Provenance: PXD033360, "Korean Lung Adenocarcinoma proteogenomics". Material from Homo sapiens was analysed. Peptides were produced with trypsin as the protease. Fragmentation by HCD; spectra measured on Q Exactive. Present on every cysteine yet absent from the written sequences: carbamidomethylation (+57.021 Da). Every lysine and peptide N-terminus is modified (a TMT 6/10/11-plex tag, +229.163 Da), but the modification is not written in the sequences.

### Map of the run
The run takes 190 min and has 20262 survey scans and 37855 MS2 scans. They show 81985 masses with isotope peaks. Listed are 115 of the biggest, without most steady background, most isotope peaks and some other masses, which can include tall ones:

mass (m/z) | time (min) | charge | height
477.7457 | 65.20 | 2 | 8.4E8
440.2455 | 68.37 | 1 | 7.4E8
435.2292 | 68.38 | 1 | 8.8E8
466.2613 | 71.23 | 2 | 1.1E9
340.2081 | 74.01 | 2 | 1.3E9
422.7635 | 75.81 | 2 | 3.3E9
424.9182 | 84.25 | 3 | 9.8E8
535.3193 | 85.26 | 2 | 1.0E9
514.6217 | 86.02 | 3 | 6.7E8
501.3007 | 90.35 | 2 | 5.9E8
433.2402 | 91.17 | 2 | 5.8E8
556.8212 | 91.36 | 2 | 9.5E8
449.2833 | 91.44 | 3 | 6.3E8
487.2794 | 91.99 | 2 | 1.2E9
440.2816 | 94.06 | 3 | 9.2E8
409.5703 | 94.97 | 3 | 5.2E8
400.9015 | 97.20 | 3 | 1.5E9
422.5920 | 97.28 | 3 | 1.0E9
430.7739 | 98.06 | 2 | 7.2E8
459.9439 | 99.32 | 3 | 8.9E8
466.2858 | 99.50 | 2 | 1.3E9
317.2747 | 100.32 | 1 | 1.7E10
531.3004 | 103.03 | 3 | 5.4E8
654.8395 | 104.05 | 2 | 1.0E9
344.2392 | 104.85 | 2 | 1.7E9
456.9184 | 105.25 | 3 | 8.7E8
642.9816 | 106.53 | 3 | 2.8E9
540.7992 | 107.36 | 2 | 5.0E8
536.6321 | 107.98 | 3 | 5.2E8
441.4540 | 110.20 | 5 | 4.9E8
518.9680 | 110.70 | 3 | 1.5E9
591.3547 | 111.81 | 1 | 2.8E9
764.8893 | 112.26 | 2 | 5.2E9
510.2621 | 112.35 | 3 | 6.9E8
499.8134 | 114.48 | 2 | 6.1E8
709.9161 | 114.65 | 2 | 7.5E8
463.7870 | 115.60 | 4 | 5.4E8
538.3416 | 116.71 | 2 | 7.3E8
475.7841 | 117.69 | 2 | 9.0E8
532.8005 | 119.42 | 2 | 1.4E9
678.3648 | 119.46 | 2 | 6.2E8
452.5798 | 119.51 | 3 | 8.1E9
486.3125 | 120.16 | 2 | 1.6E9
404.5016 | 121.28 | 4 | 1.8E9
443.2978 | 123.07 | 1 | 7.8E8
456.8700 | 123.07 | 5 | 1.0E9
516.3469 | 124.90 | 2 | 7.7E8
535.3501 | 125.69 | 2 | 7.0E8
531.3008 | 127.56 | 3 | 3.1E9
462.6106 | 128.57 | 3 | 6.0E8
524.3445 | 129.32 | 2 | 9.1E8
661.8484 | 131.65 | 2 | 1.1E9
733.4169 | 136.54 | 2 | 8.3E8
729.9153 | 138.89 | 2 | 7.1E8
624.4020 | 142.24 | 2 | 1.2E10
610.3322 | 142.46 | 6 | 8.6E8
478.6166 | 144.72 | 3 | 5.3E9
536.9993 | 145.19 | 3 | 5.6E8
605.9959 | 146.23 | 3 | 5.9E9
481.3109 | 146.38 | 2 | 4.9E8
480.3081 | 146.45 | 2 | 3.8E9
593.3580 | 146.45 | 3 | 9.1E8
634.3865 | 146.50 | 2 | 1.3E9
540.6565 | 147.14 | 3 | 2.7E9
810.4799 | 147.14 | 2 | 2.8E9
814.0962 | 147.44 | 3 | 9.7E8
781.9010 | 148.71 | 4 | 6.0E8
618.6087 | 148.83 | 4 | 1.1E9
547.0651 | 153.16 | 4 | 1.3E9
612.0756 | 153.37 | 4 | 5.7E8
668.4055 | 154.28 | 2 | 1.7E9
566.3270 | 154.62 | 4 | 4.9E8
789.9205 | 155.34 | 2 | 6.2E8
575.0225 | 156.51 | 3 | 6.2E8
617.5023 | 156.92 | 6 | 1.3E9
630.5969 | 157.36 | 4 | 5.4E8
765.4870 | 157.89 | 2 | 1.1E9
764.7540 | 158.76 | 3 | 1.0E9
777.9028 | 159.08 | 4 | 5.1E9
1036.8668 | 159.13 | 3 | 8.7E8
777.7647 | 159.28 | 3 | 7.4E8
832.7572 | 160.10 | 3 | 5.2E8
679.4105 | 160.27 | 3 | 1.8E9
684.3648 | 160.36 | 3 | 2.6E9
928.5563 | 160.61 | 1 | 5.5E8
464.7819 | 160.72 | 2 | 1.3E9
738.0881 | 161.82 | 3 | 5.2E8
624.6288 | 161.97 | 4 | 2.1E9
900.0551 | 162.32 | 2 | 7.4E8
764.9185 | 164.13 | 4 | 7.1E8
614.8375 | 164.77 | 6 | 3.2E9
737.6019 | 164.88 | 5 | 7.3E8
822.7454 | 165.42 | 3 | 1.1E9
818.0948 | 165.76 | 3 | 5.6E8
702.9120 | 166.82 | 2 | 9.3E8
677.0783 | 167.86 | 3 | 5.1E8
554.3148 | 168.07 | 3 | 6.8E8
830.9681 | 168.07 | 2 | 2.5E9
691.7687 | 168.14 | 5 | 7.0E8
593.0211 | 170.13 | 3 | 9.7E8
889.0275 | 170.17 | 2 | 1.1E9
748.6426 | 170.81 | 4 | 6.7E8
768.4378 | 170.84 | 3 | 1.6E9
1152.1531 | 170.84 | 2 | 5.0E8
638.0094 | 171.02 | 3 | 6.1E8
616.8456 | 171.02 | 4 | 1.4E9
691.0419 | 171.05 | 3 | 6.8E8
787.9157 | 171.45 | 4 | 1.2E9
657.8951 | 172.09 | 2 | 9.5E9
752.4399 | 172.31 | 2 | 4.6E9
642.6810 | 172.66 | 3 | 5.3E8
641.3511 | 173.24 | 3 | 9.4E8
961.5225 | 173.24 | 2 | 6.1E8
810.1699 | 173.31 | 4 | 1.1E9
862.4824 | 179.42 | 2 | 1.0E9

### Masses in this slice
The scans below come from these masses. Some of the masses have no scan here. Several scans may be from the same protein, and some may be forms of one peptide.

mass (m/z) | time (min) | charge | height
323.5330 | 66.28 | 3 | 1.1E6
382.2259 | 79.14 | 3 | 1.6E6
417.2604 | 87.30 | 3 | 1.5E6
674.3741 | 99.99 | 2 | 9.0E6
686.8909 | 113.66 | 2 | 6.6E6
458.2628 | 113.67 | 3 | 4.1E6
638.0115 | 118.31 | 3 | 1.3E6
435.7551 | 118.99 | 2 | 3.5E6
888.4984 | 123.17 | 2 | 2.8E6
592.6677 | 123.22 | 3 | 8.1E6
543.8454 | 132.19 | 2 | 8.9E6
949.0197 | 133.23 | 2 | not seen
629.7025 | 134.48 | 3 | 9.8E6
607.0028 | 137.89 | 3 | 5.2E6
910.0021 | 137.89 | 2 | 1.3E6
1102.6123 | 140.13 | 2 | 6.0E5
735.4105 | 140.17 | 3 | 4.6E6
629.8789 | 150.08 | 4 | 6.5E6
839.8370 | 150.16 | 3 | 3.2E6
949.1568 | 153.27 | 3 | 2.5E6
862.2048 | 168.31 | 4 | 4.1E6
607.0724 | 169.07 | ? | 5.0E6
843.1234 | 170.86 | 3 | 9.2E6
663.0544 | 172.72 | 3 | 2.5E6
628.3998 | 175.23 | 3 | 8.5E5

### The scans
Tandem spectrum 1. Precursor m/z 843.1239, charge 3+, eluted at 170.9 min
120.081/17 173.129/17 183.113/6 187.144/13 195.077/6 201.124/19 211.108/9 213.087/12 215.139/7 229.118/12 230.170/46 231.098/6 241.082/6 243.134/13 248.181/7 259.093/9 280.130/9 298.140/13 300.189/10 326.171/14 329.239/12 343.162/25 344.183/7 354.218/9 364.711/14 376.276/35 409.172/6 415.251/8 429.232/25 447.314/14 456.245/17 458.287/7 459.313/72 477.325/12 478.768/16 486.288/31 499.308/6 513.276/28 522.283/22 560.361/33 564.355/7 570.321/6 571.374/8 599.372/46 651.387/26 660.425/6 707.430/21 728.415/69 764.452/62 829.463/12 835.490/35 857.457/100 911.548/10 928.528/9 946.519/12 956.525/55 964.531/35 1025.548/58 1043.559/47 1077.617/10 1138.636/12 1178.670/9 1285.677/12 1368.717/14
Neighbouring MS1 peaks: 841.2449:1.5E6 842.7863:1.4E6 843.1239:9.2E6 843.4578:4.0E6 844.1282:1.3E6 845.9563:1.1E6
Top hit: ANALEEVSIETIEAGFM[Oxidation]TK
Confidence: 90%
Marked peaks:
imm(F) 120.081
internal SI-CO 173.129
internal SI-H2O 183.113
internal TI-CO 187.144
internal SI 201.124
internal EV-H2O 211.108
internal ET-H2O 213.087
internal TI 215.139
internal EV 229.118
cleaved tag 230.170
internal ET 231.098
internal EE-H2O 241.082
internal LE 243.134
internal EE 259.093
internal VSI 300.189
internal IET-H2O 326.171
internal IET 344.183
y_1 376.276
b_2 415.251
internal EVSI 429.232
y_2-H2O 459.313
y_2 477.325
b_3 486.288
y_3-CH4SO 560.361
a_4 571.374
b_4 599.372
y_4-CH4SO 707.430
b_5 728.415
y_5-CH4SO 764.452
a_6 829.463
y_6-CH4SO 835.490
b_6 857.457
a_7 928.528
b_7 956.525
y_7-CH4SO 964.531
b_8-H2O 1025.548
b_8 1043.559
y_8-CH4SO 1077.617
b_9-H2O 1138.636
y_9-CH4SO 1178.670
b_10 1285.677
b_11-H2O 1368.717

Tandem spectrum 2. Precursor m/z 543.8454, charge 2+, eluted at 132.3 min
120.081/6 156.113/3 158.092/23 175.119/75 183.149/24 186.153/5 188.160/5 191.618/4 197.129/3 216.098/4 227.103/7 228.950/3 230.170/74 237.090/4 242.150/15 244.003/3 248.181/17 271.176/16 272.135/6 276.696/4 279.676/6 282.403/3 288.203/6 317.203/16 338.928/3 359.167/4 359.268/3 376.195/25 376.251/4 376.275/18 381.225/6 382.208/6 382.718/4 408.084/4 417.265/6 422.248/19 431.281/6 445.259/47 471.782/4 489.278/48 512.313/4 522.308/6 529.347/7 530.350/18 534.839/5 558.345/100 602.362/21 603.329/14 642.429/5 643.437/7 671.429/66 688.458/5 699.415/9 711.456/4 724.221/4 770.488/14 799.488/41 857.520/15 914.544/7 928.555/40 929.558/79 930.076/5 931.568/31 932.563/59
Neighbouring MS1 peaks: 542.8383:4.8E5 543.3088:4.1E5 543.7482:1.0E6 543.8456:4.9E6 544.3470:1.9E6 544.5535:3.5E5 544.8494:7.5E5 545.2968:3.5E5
Top hit: SQLLQLR
Confidence: 99%
Marked peaks:
y_1-NH3 158.092
y_1 175.119
cleaved tag 230.170
internal QL 242.150
y_2-NH3 271.176
y_2 288.203
b_1 317.203
a_2 417.265
b_2 445.259
y_4-NH3 512.313
y_4 529.347
a_3 530.350
precursor-H2O++ 534.839
b_3 558.345
y_5 642.429
a_4 643.437
b_4 671.429
y_6 770.488
b_5 799.488

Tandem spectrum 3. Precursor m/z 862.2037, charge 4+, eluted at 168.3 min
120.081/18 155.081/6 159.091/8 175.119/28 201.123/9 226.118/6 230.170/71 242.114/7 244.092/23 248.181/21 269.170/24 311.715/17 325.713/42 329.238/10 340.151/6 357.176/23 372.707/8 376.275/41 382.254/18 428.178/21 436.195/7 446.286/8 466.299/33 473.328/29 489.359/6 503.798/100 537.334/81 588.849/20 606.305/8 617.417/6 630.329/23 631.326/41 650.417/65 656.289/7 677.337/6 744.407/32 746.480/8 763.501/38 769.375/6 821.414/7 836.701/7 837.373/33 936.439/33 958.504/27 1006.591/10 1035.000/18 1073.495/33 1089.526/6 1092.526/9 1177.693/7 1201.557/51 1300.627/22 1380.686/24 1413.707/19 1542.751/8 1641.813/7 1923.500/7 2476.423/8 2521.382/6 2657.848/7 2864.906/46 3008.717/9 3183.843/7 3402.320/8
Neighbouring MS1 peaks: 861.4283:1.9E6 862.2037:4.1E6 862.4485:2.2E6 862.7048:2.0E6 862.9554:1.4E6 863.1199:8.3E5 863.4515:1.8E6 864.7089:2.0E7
Top hit: VHAILQDLGLSPGASDVELVQHVCAAVCTR as its M+1 isotope
Confidence: 99%
Marked peaks:
internal PG 155.081
y_1 175.119
internal LS 201.123
internal PGA 226.118
cleaved tag 230.170
internal SPG 242.114
internal QD 244.092
b_3++ 269.170
b_4++ 325.713
b_1 329.238
internal LQD 357.176
b_5++ 382.254
internal PGASD 428.178
y_3 436.195
b_6++ 446.286
b_2 466.299
b_7++ 503.798
b_3 537.334
b_9++ 588.849
y_5 606.305
b_4 650.417
y_6 677.337
b_5 763.501
y_14++ 821.414
y_7 837.373
y_8 936.439
b_7 1006.591
y_19++ 1035.000
y_9 1073.495
y_10 1201.557
y_11 1300.627
y_12 1413.707
y_13 1542.751
y_14 1641.813

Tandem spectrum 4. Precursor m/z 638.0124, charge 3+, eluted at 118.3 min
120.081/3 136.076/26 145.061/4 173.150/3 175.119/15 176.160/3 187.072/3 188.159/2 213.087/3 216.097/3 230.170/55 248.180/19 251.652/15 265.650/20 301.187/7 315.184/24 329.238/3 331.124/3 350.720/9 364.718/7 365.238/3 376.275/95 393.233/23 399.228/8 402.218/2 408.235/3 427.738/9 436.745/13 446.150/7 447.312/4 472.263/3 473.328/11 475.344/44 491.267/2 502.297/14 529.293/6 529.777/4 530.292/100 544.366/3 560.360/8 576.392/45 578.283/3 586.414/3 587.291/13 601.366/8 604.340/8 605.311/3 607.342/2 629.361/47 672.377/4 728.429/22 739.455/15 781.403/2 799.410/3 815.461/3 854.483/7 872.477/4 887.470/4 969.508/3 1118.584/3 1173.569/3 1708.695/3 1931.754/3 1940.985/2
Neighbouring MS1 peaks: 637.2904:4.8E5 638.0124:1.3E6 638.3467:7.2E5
Top hit: YHVVSGADDYTVK
Confidence: 99%
Marked peaks:
imm(Y) 136.076
internal SG 145.061
internal AD 187.072
internal SGA 216.097
cleaved tag 230.170
b_2++ 265.650
b_3++ 315.184
internal SGAD 331.124
b_4++ 364.718
a_1 365.238
y_1 376.275
b_1 393.233
b_5-H2O++ 399.228
b_5++ 408.235
b_6++ 436.745
b_7++ 472.263
y_2 475.344
a_2 502.297
b_8++ 529.777
b_2 530.292
y_3 576.392
b_9-H2O++ 578.283
b_9++ 587.291
a_3 601.366
b_3 629.361
b_4 728.429
y_4 739.455
b_5 815.461
y_5 854.483
b_6 872.477
y_6 969.508
b_9 1173.569

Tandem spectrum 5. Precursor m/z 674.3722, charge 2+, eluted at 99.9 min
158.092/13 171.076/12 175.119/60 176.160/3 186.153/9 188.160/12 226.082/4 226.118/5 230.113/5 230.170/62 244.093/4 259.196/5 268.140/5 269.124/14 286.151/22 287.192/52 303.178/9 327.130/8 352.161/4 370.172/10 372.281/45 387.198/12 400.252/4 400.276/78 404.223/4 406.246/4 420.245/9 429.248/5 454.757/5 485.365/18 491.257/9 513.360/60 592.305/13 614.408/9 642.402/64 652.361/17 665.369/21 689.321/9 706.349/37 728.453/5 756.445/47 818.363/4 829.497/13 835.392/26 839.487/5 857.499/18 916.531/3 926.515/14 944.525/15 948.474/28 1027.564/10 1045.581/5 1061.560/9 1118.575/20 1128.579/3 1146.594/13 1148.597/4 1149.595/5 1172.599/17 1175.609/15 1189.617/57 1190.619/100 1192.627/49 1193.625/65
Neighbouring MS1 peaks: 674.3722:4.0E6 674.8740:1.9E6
Top hit: GLIENTSTQR
Confidence: 99%
Marked peaks:
y_1-NH3 158.092
y_1 175.119
internal EN-H2O 226.082
internal TQ 230.113
cleaved tag 230.170
internal EN 244.093
a_1 259.196
y_2-NH3 286.151
b_1 287.192
y_2 303.178
a_2 372.281
y_3-NH3 387.198
b_2 400.276
y_3 404.223
a_3 485.365
y_4 491.257
b_3 513.360
y_5 592.305
a_4 614.408
b_4 642.402
precursor-H2O++ 665.369
y_6-NH3 689.321
y_6 706.349
a_5 728.453
b_5 756.445
y_7-NH3 818.363
a_6 829.497
y_7 835.392
b_6-H2O 839.487
b_6 857.499
a_7 916.531
b_7-H2O 926.515
b_7 944.525
y_8 948.474
b_8-H2O 1027.564
b_8 1045.581
y_9 1061.560

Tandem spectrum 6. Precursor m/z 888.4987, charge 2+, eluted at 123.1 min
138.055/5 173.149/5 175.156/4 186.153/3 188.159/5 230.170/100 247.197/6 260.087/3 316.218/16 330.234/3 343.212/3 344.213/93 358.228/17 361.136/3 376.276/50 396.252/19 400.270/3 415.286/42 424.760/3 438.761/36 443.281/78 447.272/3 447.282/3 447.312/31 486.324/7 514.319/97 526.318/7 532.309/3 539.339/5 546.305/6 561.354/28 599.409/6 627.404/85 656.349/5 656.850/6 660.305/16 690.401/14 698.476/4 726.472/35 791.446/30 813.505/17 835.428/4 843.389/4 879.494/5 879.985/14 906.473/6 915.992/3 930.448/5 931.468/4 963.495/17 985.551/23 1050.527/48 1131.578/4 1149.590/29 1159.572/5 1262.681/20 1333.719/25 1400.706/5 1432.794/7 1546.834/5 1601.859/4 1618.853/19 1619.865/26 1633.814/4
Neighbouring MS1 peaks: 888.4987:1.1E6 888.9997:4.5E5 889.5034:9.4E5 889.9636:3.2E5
Top hit: NVALVSGDTENAK
Confidence: 99%
Marked peaks:
cleaved tag 230.170
internal SGD 260.087
a_1 316.218
b_1 344.213
internal SGDT 361.136
y_1 376.276
a_2 415.286
b_2 443.281
y_2 447.312
a_3 486.324
b_3 514.319
y_3 561.354
a_4 599.409
b_4 627.404
y_4 690.401
a_5 698.476
b_5 726.472
y_5 791.446
b_6 813.505
precursor-H2O++ 879.494
precursor-NH3++ 879.985
y_6 906.473
y_7 963.495
b_8 985.551
y_8 1050.527
y_9-H2O 1131.578
y_9 1149.590
y_10 1262.681
y_11 1333.719
y_12 1432.794

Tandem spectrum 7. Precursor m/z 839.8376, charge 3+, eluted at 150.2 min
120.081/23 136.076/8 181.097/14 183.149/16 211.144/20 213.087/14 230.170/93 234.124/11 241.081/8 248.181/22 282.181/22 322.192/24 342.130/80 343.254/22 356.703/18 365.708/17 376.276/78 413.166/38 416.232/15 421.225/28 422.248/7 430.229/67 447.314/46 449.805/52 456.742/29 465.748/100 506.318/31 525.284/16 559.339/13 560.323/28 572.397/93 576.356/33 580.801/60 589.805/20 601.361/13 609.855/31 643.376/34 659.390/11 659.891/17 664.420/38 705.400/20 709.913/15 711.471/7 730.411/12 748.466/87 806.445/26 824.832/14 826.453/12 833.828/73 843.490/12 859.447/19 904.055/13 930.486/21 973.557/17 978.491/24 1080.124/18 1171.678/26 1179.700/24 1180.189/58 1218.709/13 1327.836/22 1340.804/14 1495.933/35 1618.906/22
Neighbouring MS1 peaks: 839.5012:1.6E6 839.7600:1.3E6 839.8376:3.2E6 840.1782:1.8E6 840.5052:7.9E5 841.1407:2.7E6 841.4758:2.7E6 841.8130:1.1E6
Top hit: NTRLEIYVVTAEGLRPVK as its M+1 isotope
Confidence: 98%
Marked peaks:
imm(Y) 136.076
cleaved tag 230.170
y_1 376.276
b_5++ 422.248
y_6++ 449.805
b_7++ 560.323
y_3 572.397
b_3 601.361
b_8++ 609.855
b_9++ 659.390
b_9++ isotope 659.891
b_10++ 709.913
y_4-NH3 711.471
precursor-NH3+++ 833.828
b_5 843.490
b_8 1218.709
b_12 1618.906

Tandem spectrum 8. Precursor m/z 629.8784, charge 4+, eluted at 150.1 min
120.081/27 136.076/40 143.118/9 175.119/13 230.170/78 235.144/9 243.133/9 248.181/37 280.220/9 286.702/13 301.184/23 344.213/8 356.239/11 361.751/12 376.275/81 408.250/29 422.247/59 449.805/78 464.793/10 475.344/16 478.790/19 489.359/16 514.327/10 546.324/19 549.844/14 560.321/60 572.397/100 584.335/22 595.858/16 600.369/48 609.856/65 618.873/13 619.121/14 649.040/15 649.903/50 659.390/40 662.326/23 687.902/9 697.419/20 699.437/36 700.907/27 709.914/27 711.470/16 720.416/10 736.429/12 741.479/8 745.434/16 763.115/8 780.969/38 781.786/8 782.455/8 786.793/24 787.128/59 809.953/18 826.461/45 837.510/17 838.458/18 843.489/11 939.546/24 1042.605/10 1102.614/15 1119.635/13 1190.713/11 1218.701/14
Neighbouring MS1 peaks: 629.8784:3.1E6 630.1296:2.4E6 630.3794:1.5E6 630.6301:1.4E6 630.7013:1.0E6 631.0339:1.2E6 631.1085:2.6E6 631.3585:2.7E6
Top hit: NTRLEIYVVTAEGLRPVK
Confidence: 99%
Marked peaks:
imm(Y) 136.076
cleaved tag 230.170
internal LE 243.133
y_3++ 286.702
b_3++ 301.184
b_1 344.213
y_4-NH3++ 356.239
y_1 376.275
b_5++ 422.247
y_6++ 449.805
y_2 475.344
b_6++ 478.790
y_7++ 514.327
y_8++ 549.844
b_7++ 560.321
y_3 572.397
b_3-NH3 584.335
y_9++ 600.369
b_8++ 609.856
b_15+++ 649.040
y_10++ 649.903
b_9++ 659.390
b_4-NH3 697.419
y_11++ 699.437
b_10-H2O++ 700.907
b_10++ 709.914
y_4-NH3 711.470
b_11-H2O++ 736.429
b_11++ 745.434
y_12++ 780.969
b_12++ 809.953
b_5-NH3 826.461
y_13++ 837.510
b_13++ 838.458
b_5 843.489
b_6-NH3 939.546
b_7-NH3 1102.614
b_7 1119.635
a_8 1190.713
b_8 1218.701

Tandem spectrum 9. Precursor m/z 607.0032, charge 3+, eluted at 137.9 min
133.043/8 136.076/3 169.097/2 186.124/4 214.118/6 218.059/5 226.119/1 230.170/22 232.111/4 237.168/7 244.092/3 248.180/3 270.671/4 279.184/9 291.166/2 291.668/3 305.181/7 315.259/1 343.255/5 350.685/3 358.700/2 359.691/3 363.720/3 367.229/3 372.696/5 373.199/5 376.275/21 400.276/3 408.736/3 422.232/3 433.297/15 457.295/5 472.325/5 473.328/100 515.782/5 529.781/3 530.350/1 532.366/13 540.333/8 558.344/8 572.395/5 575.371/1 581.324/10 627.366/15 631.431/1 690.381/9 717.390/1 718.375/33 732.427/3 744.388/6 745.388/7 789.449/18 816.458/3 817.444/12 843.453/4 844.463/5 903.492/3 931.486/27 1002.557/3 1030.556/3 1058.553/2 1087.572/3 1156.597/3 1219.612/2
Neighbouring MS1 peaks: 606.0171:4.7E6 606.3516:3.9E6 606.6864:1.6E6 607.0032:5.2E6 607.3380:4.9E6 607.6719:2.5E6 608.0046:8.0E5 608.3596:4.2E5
Top hit: LGGTCVNVGCVPK
Confidence: 99%
Marked peaks:
imm(C(cam)) 133.043
internal VN-CO 186.124
internal VN 214.118
internal GC 218.059
cleaved tag 230.170
y_2++ 237.168
a_1 315.259
b_1 343.255
y_1 376.275
b_2 400.276
b_3 457.295
y_2 473.328
a_4 530.350
b_4-H2O 540.333
b_4 558.344
y_3 572.395
a_5 690.381
b_5 718.375
y_4 732.427
y_5 789.449
b_6 817.444
a_7 903.492
b_7 931.486
y_7 1002.557
b_8 1030.556
b_9 1087.572
Probable co-eluting peptide: HVDYVVDQVVGK (3+), giving y_2 433.297, y_3 532.366, b_3 581.324, y_4 631.431, b_4 744.388, b_5 843.453

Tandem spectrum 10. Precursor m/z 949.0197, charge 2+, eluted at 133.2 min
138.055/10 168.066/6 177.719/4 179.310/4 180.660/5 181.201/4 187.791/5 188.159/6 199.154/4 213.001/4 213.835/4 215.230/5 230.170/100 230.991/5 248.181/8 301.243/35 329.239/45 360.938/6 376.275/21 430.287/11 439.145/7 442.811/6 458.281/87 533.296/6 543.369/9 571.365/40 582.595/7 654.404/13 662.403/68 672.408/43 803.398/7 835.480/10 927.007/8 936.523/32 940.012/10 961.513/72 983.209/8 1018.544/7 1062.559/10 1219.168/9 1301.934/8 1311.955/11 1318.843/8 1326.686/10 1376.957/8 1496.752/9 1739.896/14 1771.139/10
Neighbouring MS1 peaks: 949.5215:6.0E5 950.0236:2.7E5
Top hit: VEITYTPSDGTQK
Confidence: 99%
Marked peaks:
cleaved tag 230.170
a_1 301.243
b_1 329.239
y_1 376.275
a_2 430.287
b_2 458.281
a_3 543.369
b_3 571.365
b_4-H2O 654.404
y_4 662.403
b_4 672.408
b_5 835.480
b_6 936.523
precursor-H2O++ 940.012
y_7 961.513
y_8 1062.559
y_10 1326.686

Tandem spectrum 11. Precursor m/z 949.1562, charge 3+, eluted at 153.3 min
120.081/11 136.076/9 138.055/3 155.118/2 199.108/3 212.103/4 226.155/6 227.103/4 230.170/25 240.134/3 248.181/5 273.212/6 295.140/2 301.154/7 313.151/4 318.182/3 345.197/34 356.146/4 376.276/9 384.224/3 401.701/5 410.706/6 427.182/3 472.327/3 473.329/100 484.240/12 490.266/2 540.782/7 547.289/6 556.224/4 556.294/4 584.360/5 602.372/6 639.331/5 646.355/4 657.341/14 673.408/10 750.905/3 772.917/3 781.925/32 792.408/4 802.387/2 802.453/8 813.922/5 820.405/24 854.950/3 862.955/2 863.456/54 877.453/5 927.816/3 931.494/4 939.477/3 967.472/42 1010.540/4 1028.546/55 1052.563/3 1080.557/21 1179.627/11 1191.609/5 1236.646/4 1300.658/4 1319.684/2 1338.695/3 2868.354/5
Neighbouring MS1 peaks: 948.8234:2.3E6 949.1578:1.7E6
Top hit: DPNTYFIVGTAM[Oxidation]VYPEEAEPK
Confidence: 90%
Marked peaks:
imm(F) 120.081
imm(Y) 136.076
internal PE-CO 199.108
internal PN 212.103
internal PE 227.103
cleaved tag 230.170
internal PNT-H2O 295.140
internal PNT 313.151
b_1 345.197
internal PEE 356.146
y_1 376.276
internal PEEA 427.182
y_2 473.329
internal PEEAE 556.224
b_3 556.294
y_3-H2O 584.360
y_3 602.372
b_4-H2O 639.331
b_4 657.341
y_4 673.408
a_5 792.408
b_5-H2O 802.387
y_5 802.453
b_5 820.405
precursor-CH4SO+++ 927.816
y_6 931.494
a_6 939.477
b_6 967.472
y_7-H2O 1010.540
y_7 1028.546
a_7 1052.563
b_7 1080.557
b_8 1179.627
y_8 1191.609
b_9 1236.646
b_10-H2O 1319.684

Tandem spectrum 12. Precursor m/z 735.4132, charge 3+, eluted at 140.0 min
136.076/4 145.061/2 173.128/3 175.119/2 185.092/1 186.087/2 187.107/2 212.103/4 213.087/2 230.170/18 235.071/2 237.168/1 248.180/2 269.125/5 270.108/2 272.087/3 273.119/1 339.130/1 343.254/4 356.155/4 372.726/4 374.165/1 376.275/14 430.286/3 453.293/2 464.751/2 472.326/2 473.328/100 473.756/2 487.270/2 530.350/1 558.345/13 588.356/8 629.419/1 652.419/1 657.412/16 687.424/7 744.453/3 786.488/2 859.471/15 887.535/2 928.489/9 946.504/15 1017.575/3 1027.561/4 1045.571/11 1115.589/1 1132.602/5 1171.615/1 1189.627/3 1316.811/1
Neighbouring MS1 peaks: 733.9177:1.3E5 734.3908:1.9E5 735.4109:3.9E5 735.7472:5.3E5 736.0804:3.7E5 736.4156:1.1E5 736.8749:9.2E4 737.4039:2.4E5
Top hit: LSQVSDSVSGQTVVDPK
Confidence: 99%
Marked peaks:
internal SG 145.061
internal DP-CO 185.092
internal GQ 186.087
internal VS 187.107
internal DP 213.087
cleaved tag 230.170
y_2++ 237.168
internal SGQ 273.119
b_1 343.254
internal SGQT 374.165
y_1 376.275
b_2 430.286
y_2 473.328
a_3 530.350
b_3 558.345
y_3 588.356
a_4 629.419
b_4 657.412
y_4 687.424
y_5 786.488
b_6 859.471
y_6 887.535
b_7-H2O 928.489
b_7 946.504
a_8 1017.575
b_8-H2O 1027.561
b_8 1045.571
b_9 1132.602
b_10-H2O 1171.615
b_10 1189.627

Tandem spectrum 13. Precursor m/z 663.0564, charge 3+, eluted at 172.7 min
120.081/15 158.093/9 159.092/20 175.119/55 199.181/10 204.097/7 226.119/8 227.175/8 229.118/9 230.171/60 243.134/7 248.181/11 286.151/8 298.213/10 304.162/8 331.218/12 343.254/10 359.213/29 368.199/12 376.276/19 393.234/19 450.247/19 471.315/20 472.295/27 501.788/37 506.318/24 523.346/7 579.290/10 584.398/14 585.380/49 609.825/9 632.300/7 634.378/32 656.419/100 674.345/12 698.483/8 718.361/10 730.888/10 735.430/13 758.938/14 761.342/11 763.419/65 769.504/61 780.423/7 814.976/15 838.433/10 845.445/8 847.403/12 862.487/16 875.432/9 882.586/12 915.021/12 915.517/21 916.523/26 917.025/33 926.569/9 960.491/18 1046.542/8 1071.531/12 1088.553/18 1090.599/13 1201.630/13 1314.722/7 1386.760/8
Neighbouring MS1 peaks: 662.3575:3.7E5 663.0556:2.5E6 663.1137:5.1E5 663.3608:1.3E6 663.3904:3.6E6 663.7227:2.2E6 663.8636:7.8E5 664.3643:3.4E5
Top hit: ELLALIQLEREFQR
Confidence: 99%
Marked peaks:
imm(F) 120.081
y_1-NH3 158.093
y_1 175.119
internal LL-CO 199.181
internal LL 227.175
cleaved tag 230.171
internal LE 243.134
y_2-NH3 286.151
internal LLA 298.213
a_1 331.218
b_1 359.213
y_5++ 368.199
y_3 450.247
b_2 472.295
y_4 579.290
b_3 585.380
b_4 656.419
y_5-NH3 718.361
b_5 769.504
y_13++ 814.976
y_6-NH3 847.403
b_6 882.586
y_7-NH3 960.491
y_8-NH3 1088.553
y_9-NH3 1201.630
y_10-NH3 1314.722

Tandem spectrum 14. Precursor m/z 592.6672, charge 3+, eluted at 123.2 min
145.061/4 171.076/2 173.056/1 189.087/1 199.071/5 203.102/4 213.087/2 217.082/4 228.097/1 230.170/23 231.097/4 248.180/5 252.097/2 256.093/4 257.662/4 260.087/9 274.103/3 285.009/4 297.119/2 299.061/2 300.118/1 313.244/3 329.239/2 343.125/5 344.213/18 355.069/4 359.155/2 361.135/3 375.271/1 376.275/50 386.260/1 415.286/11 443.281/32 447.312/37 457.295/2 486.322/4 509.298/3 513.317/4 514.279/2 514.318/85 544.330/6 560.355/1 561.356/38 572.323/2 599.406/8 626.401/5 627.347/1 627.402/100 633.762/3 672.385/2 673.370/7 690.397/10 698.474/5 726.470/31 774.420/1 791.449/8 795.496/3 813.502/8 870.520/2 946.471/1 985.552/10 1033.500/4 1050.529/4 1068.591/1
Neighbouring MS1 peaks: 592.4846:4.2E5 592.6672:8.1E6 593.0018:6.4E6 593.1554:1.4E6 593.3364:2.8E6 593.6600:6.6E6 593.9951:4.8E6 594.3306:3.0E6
Same neutral mass as scan 6, in a different charge state and at about the same time. The peaks in common include scan 6's b_6, b_8, y_1, y_2, y_3, y_4, y_5 and y_8.
Top hit: NVALVSGDTENAK
Confidence: 99%
Marked peaks:
internal SG 145.061
internal GD 173.056
internal DT-CO 189.087
internal DT-H2O 199.071
internal TE-CO 203.102
internal TE-H2O 213.087
internal DT 217.082
cleaved tag 230.170
internal TE 231.097
internal GDT-H2O 256.093
internal SGD 260.087
internal GDT 274.103
b_1 344.213
internal VSGD 359.155
internal SGDT 361.135
y_1 376.275
a_2 415.286
b_2 443.281
y_2 447.312
a_3 486.322
b_3 514.318
y_3-NH3 544.330
y_3 561.356
a_4 599.406
b_4 627.402
y_4-H2O 672.385
y_4-NH3 673.370
y_4 690.397
a_5 698.474
b_5 726.470
y_5-NH3 774.420
y_5 791.449
b_6-H2O 795.496
b_6 813.502
b_7 870.520
y_7-NH3 946.471
b_8 985.552
y_8-NH3 1033.500
y_8 1050.529
b_9-H2O 1068.591

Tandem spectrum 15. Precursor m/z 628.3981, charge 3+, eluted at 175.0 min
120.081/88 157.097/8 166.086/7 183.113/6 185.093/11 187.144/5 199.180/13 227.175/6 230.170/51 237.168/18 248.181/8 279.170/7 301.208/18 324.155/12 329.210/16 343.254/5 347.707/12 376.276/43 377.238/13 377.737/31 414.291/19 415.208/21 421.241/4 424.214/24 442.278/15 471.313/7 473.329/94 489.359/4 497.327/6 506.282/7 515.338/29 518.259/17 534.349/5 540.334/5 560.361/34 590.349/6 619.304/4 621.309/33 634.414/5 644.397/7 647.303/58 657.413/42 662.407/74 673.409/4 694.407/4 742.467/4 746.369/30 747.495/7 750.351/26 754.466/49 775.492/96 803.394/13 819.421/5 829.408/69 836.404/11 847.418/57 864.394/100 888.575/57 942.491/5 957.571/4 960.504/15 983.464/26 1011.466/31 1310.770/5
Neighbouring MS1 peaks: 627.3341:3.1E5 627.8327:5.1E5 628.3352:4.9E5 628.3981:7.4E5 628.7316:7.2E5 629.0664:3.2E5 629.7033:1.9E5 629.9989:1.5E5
Top hit: ALTFLLLQPPSPK
Confidence: 99%
Marked peaks:
imm(F) 120.081
internal PS-CO 157.097
internal PS 185.093
internal LL-CO 199.180
internal LL 227.175
cleaved tag 230.170
y_2++ 237.168
b_1 301.208
y_4++ 329.210
y_1 376.276
y_5++ 377.737
b_2 414.291
y_2 473.329
b_3-H2O 497.327
b_3 515.338
y_3 560.361
a_4 634.414
b_4-H2O 644.397
y_4 657.413
b_4 662.407
a_5 747.495
y_5 754.466
b_5 775.492
b_6 888.575

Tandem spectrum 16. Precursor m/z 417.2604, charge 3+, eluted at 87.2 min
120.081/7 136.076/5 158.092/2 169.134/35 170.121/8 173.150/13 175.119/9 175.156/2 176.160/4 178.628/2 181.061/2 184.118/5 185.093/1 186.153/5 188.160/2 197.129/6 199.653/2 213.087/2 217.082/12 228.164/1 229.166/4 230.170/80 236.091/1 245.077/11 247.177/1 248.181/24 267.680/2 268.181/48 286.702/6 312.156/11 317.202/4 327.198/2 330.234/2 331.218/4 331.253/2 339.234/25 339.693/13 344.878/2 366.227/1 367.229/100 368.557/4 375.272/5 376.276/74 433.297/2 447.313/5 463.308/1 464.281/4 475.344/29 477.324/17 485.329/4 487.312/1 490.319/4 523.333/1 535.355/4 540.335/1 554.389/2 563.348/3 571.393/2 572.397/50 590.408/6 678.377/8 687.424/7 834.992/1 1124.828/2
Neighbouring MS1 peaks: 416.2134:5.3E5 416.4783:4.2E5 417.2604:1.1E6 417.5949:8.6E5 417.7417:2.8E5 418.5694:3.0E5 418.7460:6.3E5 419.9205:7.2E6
Top hit: HPVDPVK
Confidence: 99%
Marked peaks:
internal PV-CO 169.134
b_1++ 184.118
internal DP-CO 185.093
internal PV 197.129
internal DP 213.087
cleaved tag 230.170
y_3++ 286.702
internal PVD 312.156
a_1 339.234
b_4++ 339.693
b_1 367.229
y_1 376.276
b_2 464.281
y_2 475.344
a_3 535.355
y_3-H2O 554.389
b_3 563.348
y_3 572.397
b_4 678.377
y_4 687.424

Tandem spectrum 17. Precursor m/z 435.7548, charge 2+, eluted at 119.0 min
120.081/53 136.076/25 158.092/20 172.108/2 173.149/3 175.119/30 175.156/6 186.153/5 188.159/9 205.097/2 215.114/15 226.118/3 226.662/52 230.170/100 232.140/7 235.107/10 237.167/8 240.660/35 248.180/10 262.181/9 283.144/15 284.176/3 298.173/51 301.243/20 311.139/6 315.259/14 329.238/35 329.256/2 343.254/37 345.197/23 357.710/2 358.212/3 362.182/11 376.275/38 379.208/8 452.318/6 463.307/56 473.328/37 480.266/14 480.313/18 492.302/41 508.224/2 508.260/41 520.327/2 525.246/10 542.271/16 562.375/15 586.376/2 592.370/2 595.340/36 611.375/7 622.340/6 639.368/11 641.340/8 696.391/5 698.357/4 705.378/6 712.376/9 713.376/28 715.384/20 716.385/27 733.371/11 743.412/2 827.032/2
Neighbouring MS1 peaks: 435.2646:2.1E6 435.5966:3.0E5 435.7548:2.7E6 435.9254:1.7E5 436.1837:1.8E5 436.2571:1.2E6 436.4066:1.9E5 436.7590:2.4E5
Top hit: no reliable match

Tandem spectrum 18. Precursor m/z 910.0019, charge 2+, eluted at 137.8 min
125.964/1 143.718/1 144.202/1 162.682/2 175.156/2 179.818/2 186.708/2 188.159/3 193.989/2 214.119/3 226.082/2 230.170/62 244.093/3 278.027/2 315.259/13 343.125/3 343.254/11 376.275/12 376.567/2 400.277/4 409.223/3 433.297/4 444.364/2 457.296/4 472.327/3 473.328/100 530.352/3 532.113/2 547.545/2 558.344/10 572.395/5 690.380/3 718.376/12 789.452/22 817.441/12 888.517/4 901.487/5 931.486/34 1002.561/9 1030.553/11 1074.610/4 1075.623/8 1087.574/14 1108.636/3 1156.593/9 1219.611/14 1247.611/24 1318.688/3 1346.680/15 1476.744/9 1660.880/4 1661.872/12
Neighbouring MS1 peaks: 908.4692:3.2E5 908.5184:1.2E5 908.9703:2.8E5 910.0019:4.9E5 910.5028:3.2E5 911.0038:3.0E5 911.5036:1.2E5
The same neutral mass as scan 9, at another charge and at about the same time. Recurring here: that scan's b_7, b_8, b_9, y_1, y_2, y_3, y_5 and y_7.
Top hit: LGGTCVNVGCVPK
Confidence: 99%
Marked peaks:
internal VN 214.119
cleaved tag 230.170
a_1 315.259
b_1 343.254
y_1 376.275
b_2 400.277
b_3 457.296
y_2 473.328
a_4 530.352
b_4 558.344
y_3 572.395
a_5 690.380
b_5 718.376
y_5 789.452
b_6 817.441
y_6 888.517
precursor-NH3++ 901.487
b_7 931.486
y_7 1002.561
b_8 1030.553
b_9 1087.574
a_10 1219.611
b_10 1247.611
b_11 1346.680
y_12 1476.744

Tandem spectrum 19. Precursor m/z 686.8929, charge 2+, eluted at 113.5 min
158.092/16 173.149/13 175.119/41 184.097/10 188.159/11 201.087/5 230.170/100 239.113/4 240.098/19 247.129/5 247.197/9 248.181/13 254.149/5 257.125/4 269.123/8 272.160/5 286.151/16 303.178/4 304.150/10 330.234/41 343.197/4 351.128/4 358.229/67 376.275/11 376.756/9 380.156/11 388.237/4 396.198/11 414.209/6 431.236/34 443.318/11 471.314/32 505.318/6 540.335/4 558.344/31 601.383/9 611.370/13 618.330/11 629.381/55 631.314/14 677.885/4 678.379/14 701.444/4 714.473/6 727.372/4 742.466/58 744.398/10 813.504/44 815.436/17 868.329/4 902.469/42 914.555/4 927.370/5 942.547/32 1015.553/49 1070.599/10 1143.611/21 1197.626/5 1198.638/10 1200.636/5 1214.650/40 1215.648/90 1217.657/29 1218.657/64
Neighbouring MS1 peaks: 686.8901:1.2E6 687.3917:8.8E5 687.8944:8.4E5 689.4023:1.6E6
Top hit: QLSALAEQQR
Confidence: 99%
Marked peaks:
y_1-NH3 158.092
y_1 175.119
internal AE 201.087
cleaved tag 230.170
internal LSA-H2O 254.149
internal QQ 257.125
internal LSA 272.160
y_2-NH3 286.151
y_2 303.178
a_1 330.234
internal SALA 343.197
b_1 358.229
y_3-NH3 414.209
y_3 431.236
a_2 443.318
b_2 471.314
b_3-H2O 540.335
b_3 558.344
a_4 601.383
b_4-H2O 611.370
b_4 629.381
y_5 631.314
precursor-H2O++ 677.885
precursor-NH3++ 678.379
a_5 714.473
y_6-NH3 727.372
b_5 742.466
y_6 744.398
b_6 813.504
y_7 815.436
y_8 902.469
a_7 914.555
b_7 942.547
y_9 1015.553
b_8 1070.599

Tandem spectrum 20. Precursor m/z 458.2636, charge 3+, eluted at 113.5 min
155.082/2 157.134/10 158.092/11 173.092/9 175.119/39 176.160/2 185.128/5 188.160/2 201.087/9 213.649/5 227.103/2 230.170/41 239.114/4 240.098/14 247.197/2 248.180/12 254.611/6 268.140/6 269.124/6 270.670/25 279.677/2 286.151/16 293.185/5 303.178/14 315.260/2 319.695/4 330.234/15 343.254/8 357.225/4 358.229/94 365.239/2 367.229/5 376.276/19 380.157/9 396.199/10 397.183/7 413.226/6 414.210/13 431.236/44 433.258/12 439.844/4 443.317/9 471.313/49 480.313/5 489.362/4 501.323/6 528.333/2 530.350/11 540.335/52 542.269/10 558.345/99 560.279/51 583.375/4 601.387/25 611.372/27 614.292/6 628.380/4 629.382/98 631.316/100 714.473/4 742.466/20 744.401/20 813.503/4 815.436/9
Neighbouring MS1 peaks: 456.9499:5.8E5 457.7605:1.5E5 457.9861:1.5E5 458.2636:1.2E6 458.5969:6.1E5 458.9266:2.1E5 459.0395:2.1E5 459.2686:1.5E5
The same neutral mass as scan 19, in a different charge state and at about the same time. The peaks in common include that scan's b_5, b_6, y_1, y_2, y_3, y_5, y_6 and y_7.
Top hit: QLSALAEQQR
Confidence: 99%
Marked peaks:
internal AL-CO 157.134
y_1-NH3 158.092
internal AE-CO 173.092
y_1 175.119
internal AL 185.128
internal AE 201.087
cleaved tag 230.170
y_2-NH3 286.151
y_2 303.178
a_1 330.234
b_1 358.229
y_3-H2O 413.226
y_3-NH3 414.210
y_3 431.236
a_2 443.317
b_2 471.313
a_3 530.350
b_3-H2O 540.335
y_4-H2O 542.269
b_3 558.345
y_4 560.279
a_4 601.387
b_4-H2O 611.372
y_5-NH3 614.292
b_4 629.382
y_5 631.316
a_5 714.473
b_5 742.466
y_6 744.401
b_6 813.503
y_7 815.436

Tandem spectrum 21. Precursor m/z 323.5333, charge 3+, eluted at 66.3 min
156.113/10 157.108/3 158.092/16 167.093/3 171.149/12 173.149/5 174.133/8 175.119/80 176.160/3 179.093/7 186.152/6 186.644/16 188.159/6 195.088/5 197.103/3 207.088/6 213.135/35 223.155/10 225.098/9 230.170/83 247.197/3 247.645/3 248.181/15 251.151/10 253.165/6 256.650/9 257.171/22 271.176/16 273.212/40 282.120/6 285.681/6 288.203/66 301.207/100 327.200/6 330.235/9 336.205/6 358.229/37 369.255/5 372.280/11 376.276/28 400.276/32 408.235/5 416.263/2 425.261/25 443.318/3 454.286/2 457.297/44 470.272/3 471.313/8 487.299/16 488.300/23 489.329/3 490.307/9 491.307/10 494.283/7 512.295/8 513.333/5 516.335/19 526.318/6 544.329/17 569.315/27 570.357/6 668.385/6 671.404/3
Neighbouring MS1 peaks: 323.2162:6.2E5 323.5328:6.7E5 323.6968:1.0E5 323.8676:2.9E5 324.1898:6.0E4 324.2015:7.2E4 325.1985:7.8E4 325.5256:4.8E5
Top hit: AVGSHIR
Confidence: 99%
Marked peaks:
y_1-H2O 157.108
y_1-NH3 158.092
y_1 175.119
internal SH-CO 197.103
internal SH-H2O 207.088
y_3++ 213.135
internal HI-CO 223.155
internal SH 225.098
cleaved tag 230.170
y_4-H2O++ 247.645
internal HI 251.151
y_4++ 256.650
y_2-NH3 271.176
a_1 273.212
internal GSH 282.120
y_2 288.203
b_1 301.207
a_2 372.280
b_2 400.276
y_3-NH3 408.235
y_3 425.261
b_3 457.297
y_4-H2O 494.283
y_4 512.295
a_4 516.335
b_4-H2O 526.318
b_4 544.329
y_5 569.315
y_6 668.385

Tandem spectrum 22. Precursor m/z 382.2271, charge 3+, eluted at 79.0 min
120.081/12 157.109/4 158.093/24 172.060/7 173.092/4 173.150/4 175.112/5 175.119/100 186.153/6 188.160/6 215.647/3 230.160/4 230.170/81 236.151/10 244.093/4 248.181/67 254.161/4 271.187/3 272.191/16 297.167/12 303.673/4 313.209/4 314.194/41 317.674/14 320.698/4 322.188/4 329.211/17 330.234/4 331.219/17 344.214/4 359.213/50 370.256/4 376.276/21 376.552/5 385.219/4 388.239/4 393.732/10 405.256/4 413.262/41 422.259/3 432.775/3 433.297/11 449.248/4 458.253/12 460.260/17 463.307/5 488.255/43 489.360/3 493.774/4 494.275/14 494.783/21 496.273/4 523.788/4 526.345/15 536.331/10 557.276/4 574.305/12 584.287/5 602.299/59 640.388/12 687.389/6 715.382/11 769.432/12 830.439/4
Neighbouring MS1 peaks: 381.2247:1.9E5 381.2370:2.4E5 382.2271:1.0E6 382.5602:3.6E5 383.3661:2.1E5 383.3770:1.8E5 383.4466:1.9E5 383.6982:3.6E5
Top hit: EENLVRR
Confidence: 99%
Marked peaks:
y_1-H2O 157.109
y_1-NH3 158.093
y_1 175.119
y_3++ 215.647
cleaved tag 230.170
internal EN 244.093
y_4++ 272.191
y_2-H2O 313.209
y_2-NH3 314.194
y_5-NH3++ 320.698
y_5++ 329.211
y_2 331.219
b_1 359.213
precursor-NH3+++ 376.552
y_6-NH3++ 385.219
y_6++ 393.732
y_3-NH3 413.262
a_2 460.260
b_2 488.255
y_4-NH3 526.345
a_3 574.305
b_3-H2O 584.287
b_3 602.299
y_5-NH3 640.388
a_4 687.389
b_4 715.382
y_6-NH3 769.432

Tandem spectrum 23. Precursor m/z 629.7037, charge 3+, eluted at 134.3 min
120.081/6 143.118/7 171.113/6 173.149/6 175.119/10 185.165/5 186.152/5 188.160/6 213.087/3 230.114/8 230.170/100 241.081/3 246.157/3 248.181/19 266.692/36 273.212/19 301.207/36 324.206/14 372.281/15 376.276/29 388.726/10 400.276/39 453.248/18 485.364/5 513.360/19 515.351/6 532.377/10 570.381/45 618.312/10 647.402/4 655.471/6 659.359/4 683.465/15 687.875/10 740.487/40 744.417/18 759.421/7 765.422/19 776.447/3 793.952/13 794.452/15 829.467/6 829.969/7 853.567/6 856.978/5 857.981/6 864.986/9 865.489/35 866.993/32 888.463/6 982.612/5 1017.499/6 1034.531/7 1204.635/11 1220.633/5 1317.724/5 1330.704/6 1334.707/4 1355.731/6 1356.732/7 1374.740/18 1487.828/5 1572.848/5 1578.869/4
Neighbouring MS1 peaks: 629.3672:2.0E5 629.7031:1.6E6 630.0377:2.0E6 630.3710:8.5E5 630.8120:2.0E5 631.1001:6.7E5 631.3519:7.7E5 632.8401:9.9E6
Top hit: AVIGIGIEEEDRK
Confidence: 99%
Marked peaks:
internal IG-CO 143.118
internal IG 171.113
cleaved tag 230.170
y_2++ 266.692
a_1 273.212
b_1 301.207
y_3++ 324.206
a_2 372.281
y_1 376.276
y_4++ 388.726
b_2 400.276
y_5++ 453.248
a_3 485.364
b_3 513.360
y_2-NH3 515.351
y_2 532.377
b_4 570.381
y_3 647.402
a_5 655.471
y_9++ 659.359
b_5 683.465
y_10++ 687.875
b_6 740.487
y_11++ 744.417
y_4-NH3 759.421
y_4 776.447
y_12++ 793.952
y_12++ isotope 794.452
b_7 853.567
y_5-NH3 888.463
b_8 982.612
y_6-NH3 1017.499
y_6 1034.531
y_8 1204.635
y_9 1317.724
b_11 1355.731
y_10-H2O 1356.732
y_10 1374.740
y_11 1487.828

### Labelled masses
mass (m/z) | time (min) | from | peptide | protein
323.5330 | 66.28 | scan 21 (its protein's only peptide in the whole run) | AVGSHIR | KDM5B (rests on one peptide)
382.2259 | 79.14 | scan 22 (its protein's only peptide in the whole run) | EENLVRR | TMEM63A (rests on one peptide)
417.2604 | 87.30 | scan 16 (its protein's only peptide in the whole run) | HPVDPVK | ARVCF (rests on one peptide)
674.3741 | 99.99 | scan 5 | GLIENTSTQR | EVPL
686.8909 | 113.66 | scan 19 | QLSALAEQQR | EVPL (or a close relative)
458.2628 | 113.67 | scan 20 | QLSALAEQQR | EVPL (or a close relative)
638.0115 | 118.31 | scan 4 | YHVVSGADDYTVK | UTP15
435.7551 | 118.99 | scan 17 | not assigned | -
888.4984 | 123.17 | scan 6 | NVALVSGDTENAK | ECM1
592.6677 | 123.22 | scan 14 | NVALVSGDTENAK | ECM1
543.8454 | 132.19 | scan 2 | SQLLQLR | EVPL
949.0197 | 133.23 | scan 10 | VEITYTPSDGTQK | IDH1
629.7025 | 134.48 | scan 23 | AVIGIGIEEEDRK | PRPF6
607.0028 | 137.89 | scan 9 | LGGTCVNVGCVPK | GSR
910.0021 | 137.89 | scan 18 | LGGTCVNVGCVPK | GSR
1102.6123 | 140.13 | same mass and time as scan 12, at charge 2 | LSQVSDSVSGQTVVDPK | PRPF6
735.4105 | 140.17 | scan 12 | LSQVSDSVSGQTVVDPK | PRPF6
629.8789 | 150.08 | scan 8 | NTRLEIYVVTAEGLRPVK | DDB1
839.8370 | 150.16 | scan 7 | NTRLEIYVVTAEGLRPVK as its M+1 isotope | DDB1
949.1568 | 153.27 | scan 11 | DPNTYFIVGTAM[Oxidation]VYPEEAEPK | DDB1
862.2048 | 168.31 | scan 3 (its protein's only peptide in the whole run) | VHAILQDLGLSPGASDVELVQHVCAAVCTR as its M+1 isotope | HK3 (rests on one peptide)
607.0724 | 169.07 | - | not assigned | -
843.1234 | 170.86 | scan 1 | ANALEEVSIETIEAGFM[Oxidation]TK | IDH1
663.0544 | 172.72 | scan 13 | ELLALIQLEREFQR | ECM1
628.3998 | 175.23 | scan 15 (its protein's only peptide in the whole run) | ALTFLLLQPPSPK | WDR7 (rests on one peptide)

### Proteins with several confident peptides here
- Scans 1 and 10: 2 peptides of Isocitrate dehydrogenase [NADP] cytoplasmic (IDH1, O75874). These scans cover residues 152-164 and 356-374 of its 414 residues.
- Scans 2, 5, 19 and 20: 3 peptides of Envoplakin (EVPL, Q92817). These scans cover residues 238-247, 940-946 and 1886-1895 of its 2033 residues. 1 of the peptides could also come from a close relative.
- Scans 6, 13 and 14: 2 peptides of Extracellular matrix protein 1 (ECM1, Q16610). These scans cover residues 334-347 and 506-518 of its 540 residues.
- Scans 7, 8 and 11: 2 peptides of DNA damage-binding protein 1 (DDB1, Q16531). These scans cover residues 36-53 and 824-844 of its 1140 residues.
- Scans 12 and 23: 2 peptides of Pre-mRNA-processing factor 6 (PRPF6, O94906). These scans cover residues 255-271 and 528-540 of its 941 residues.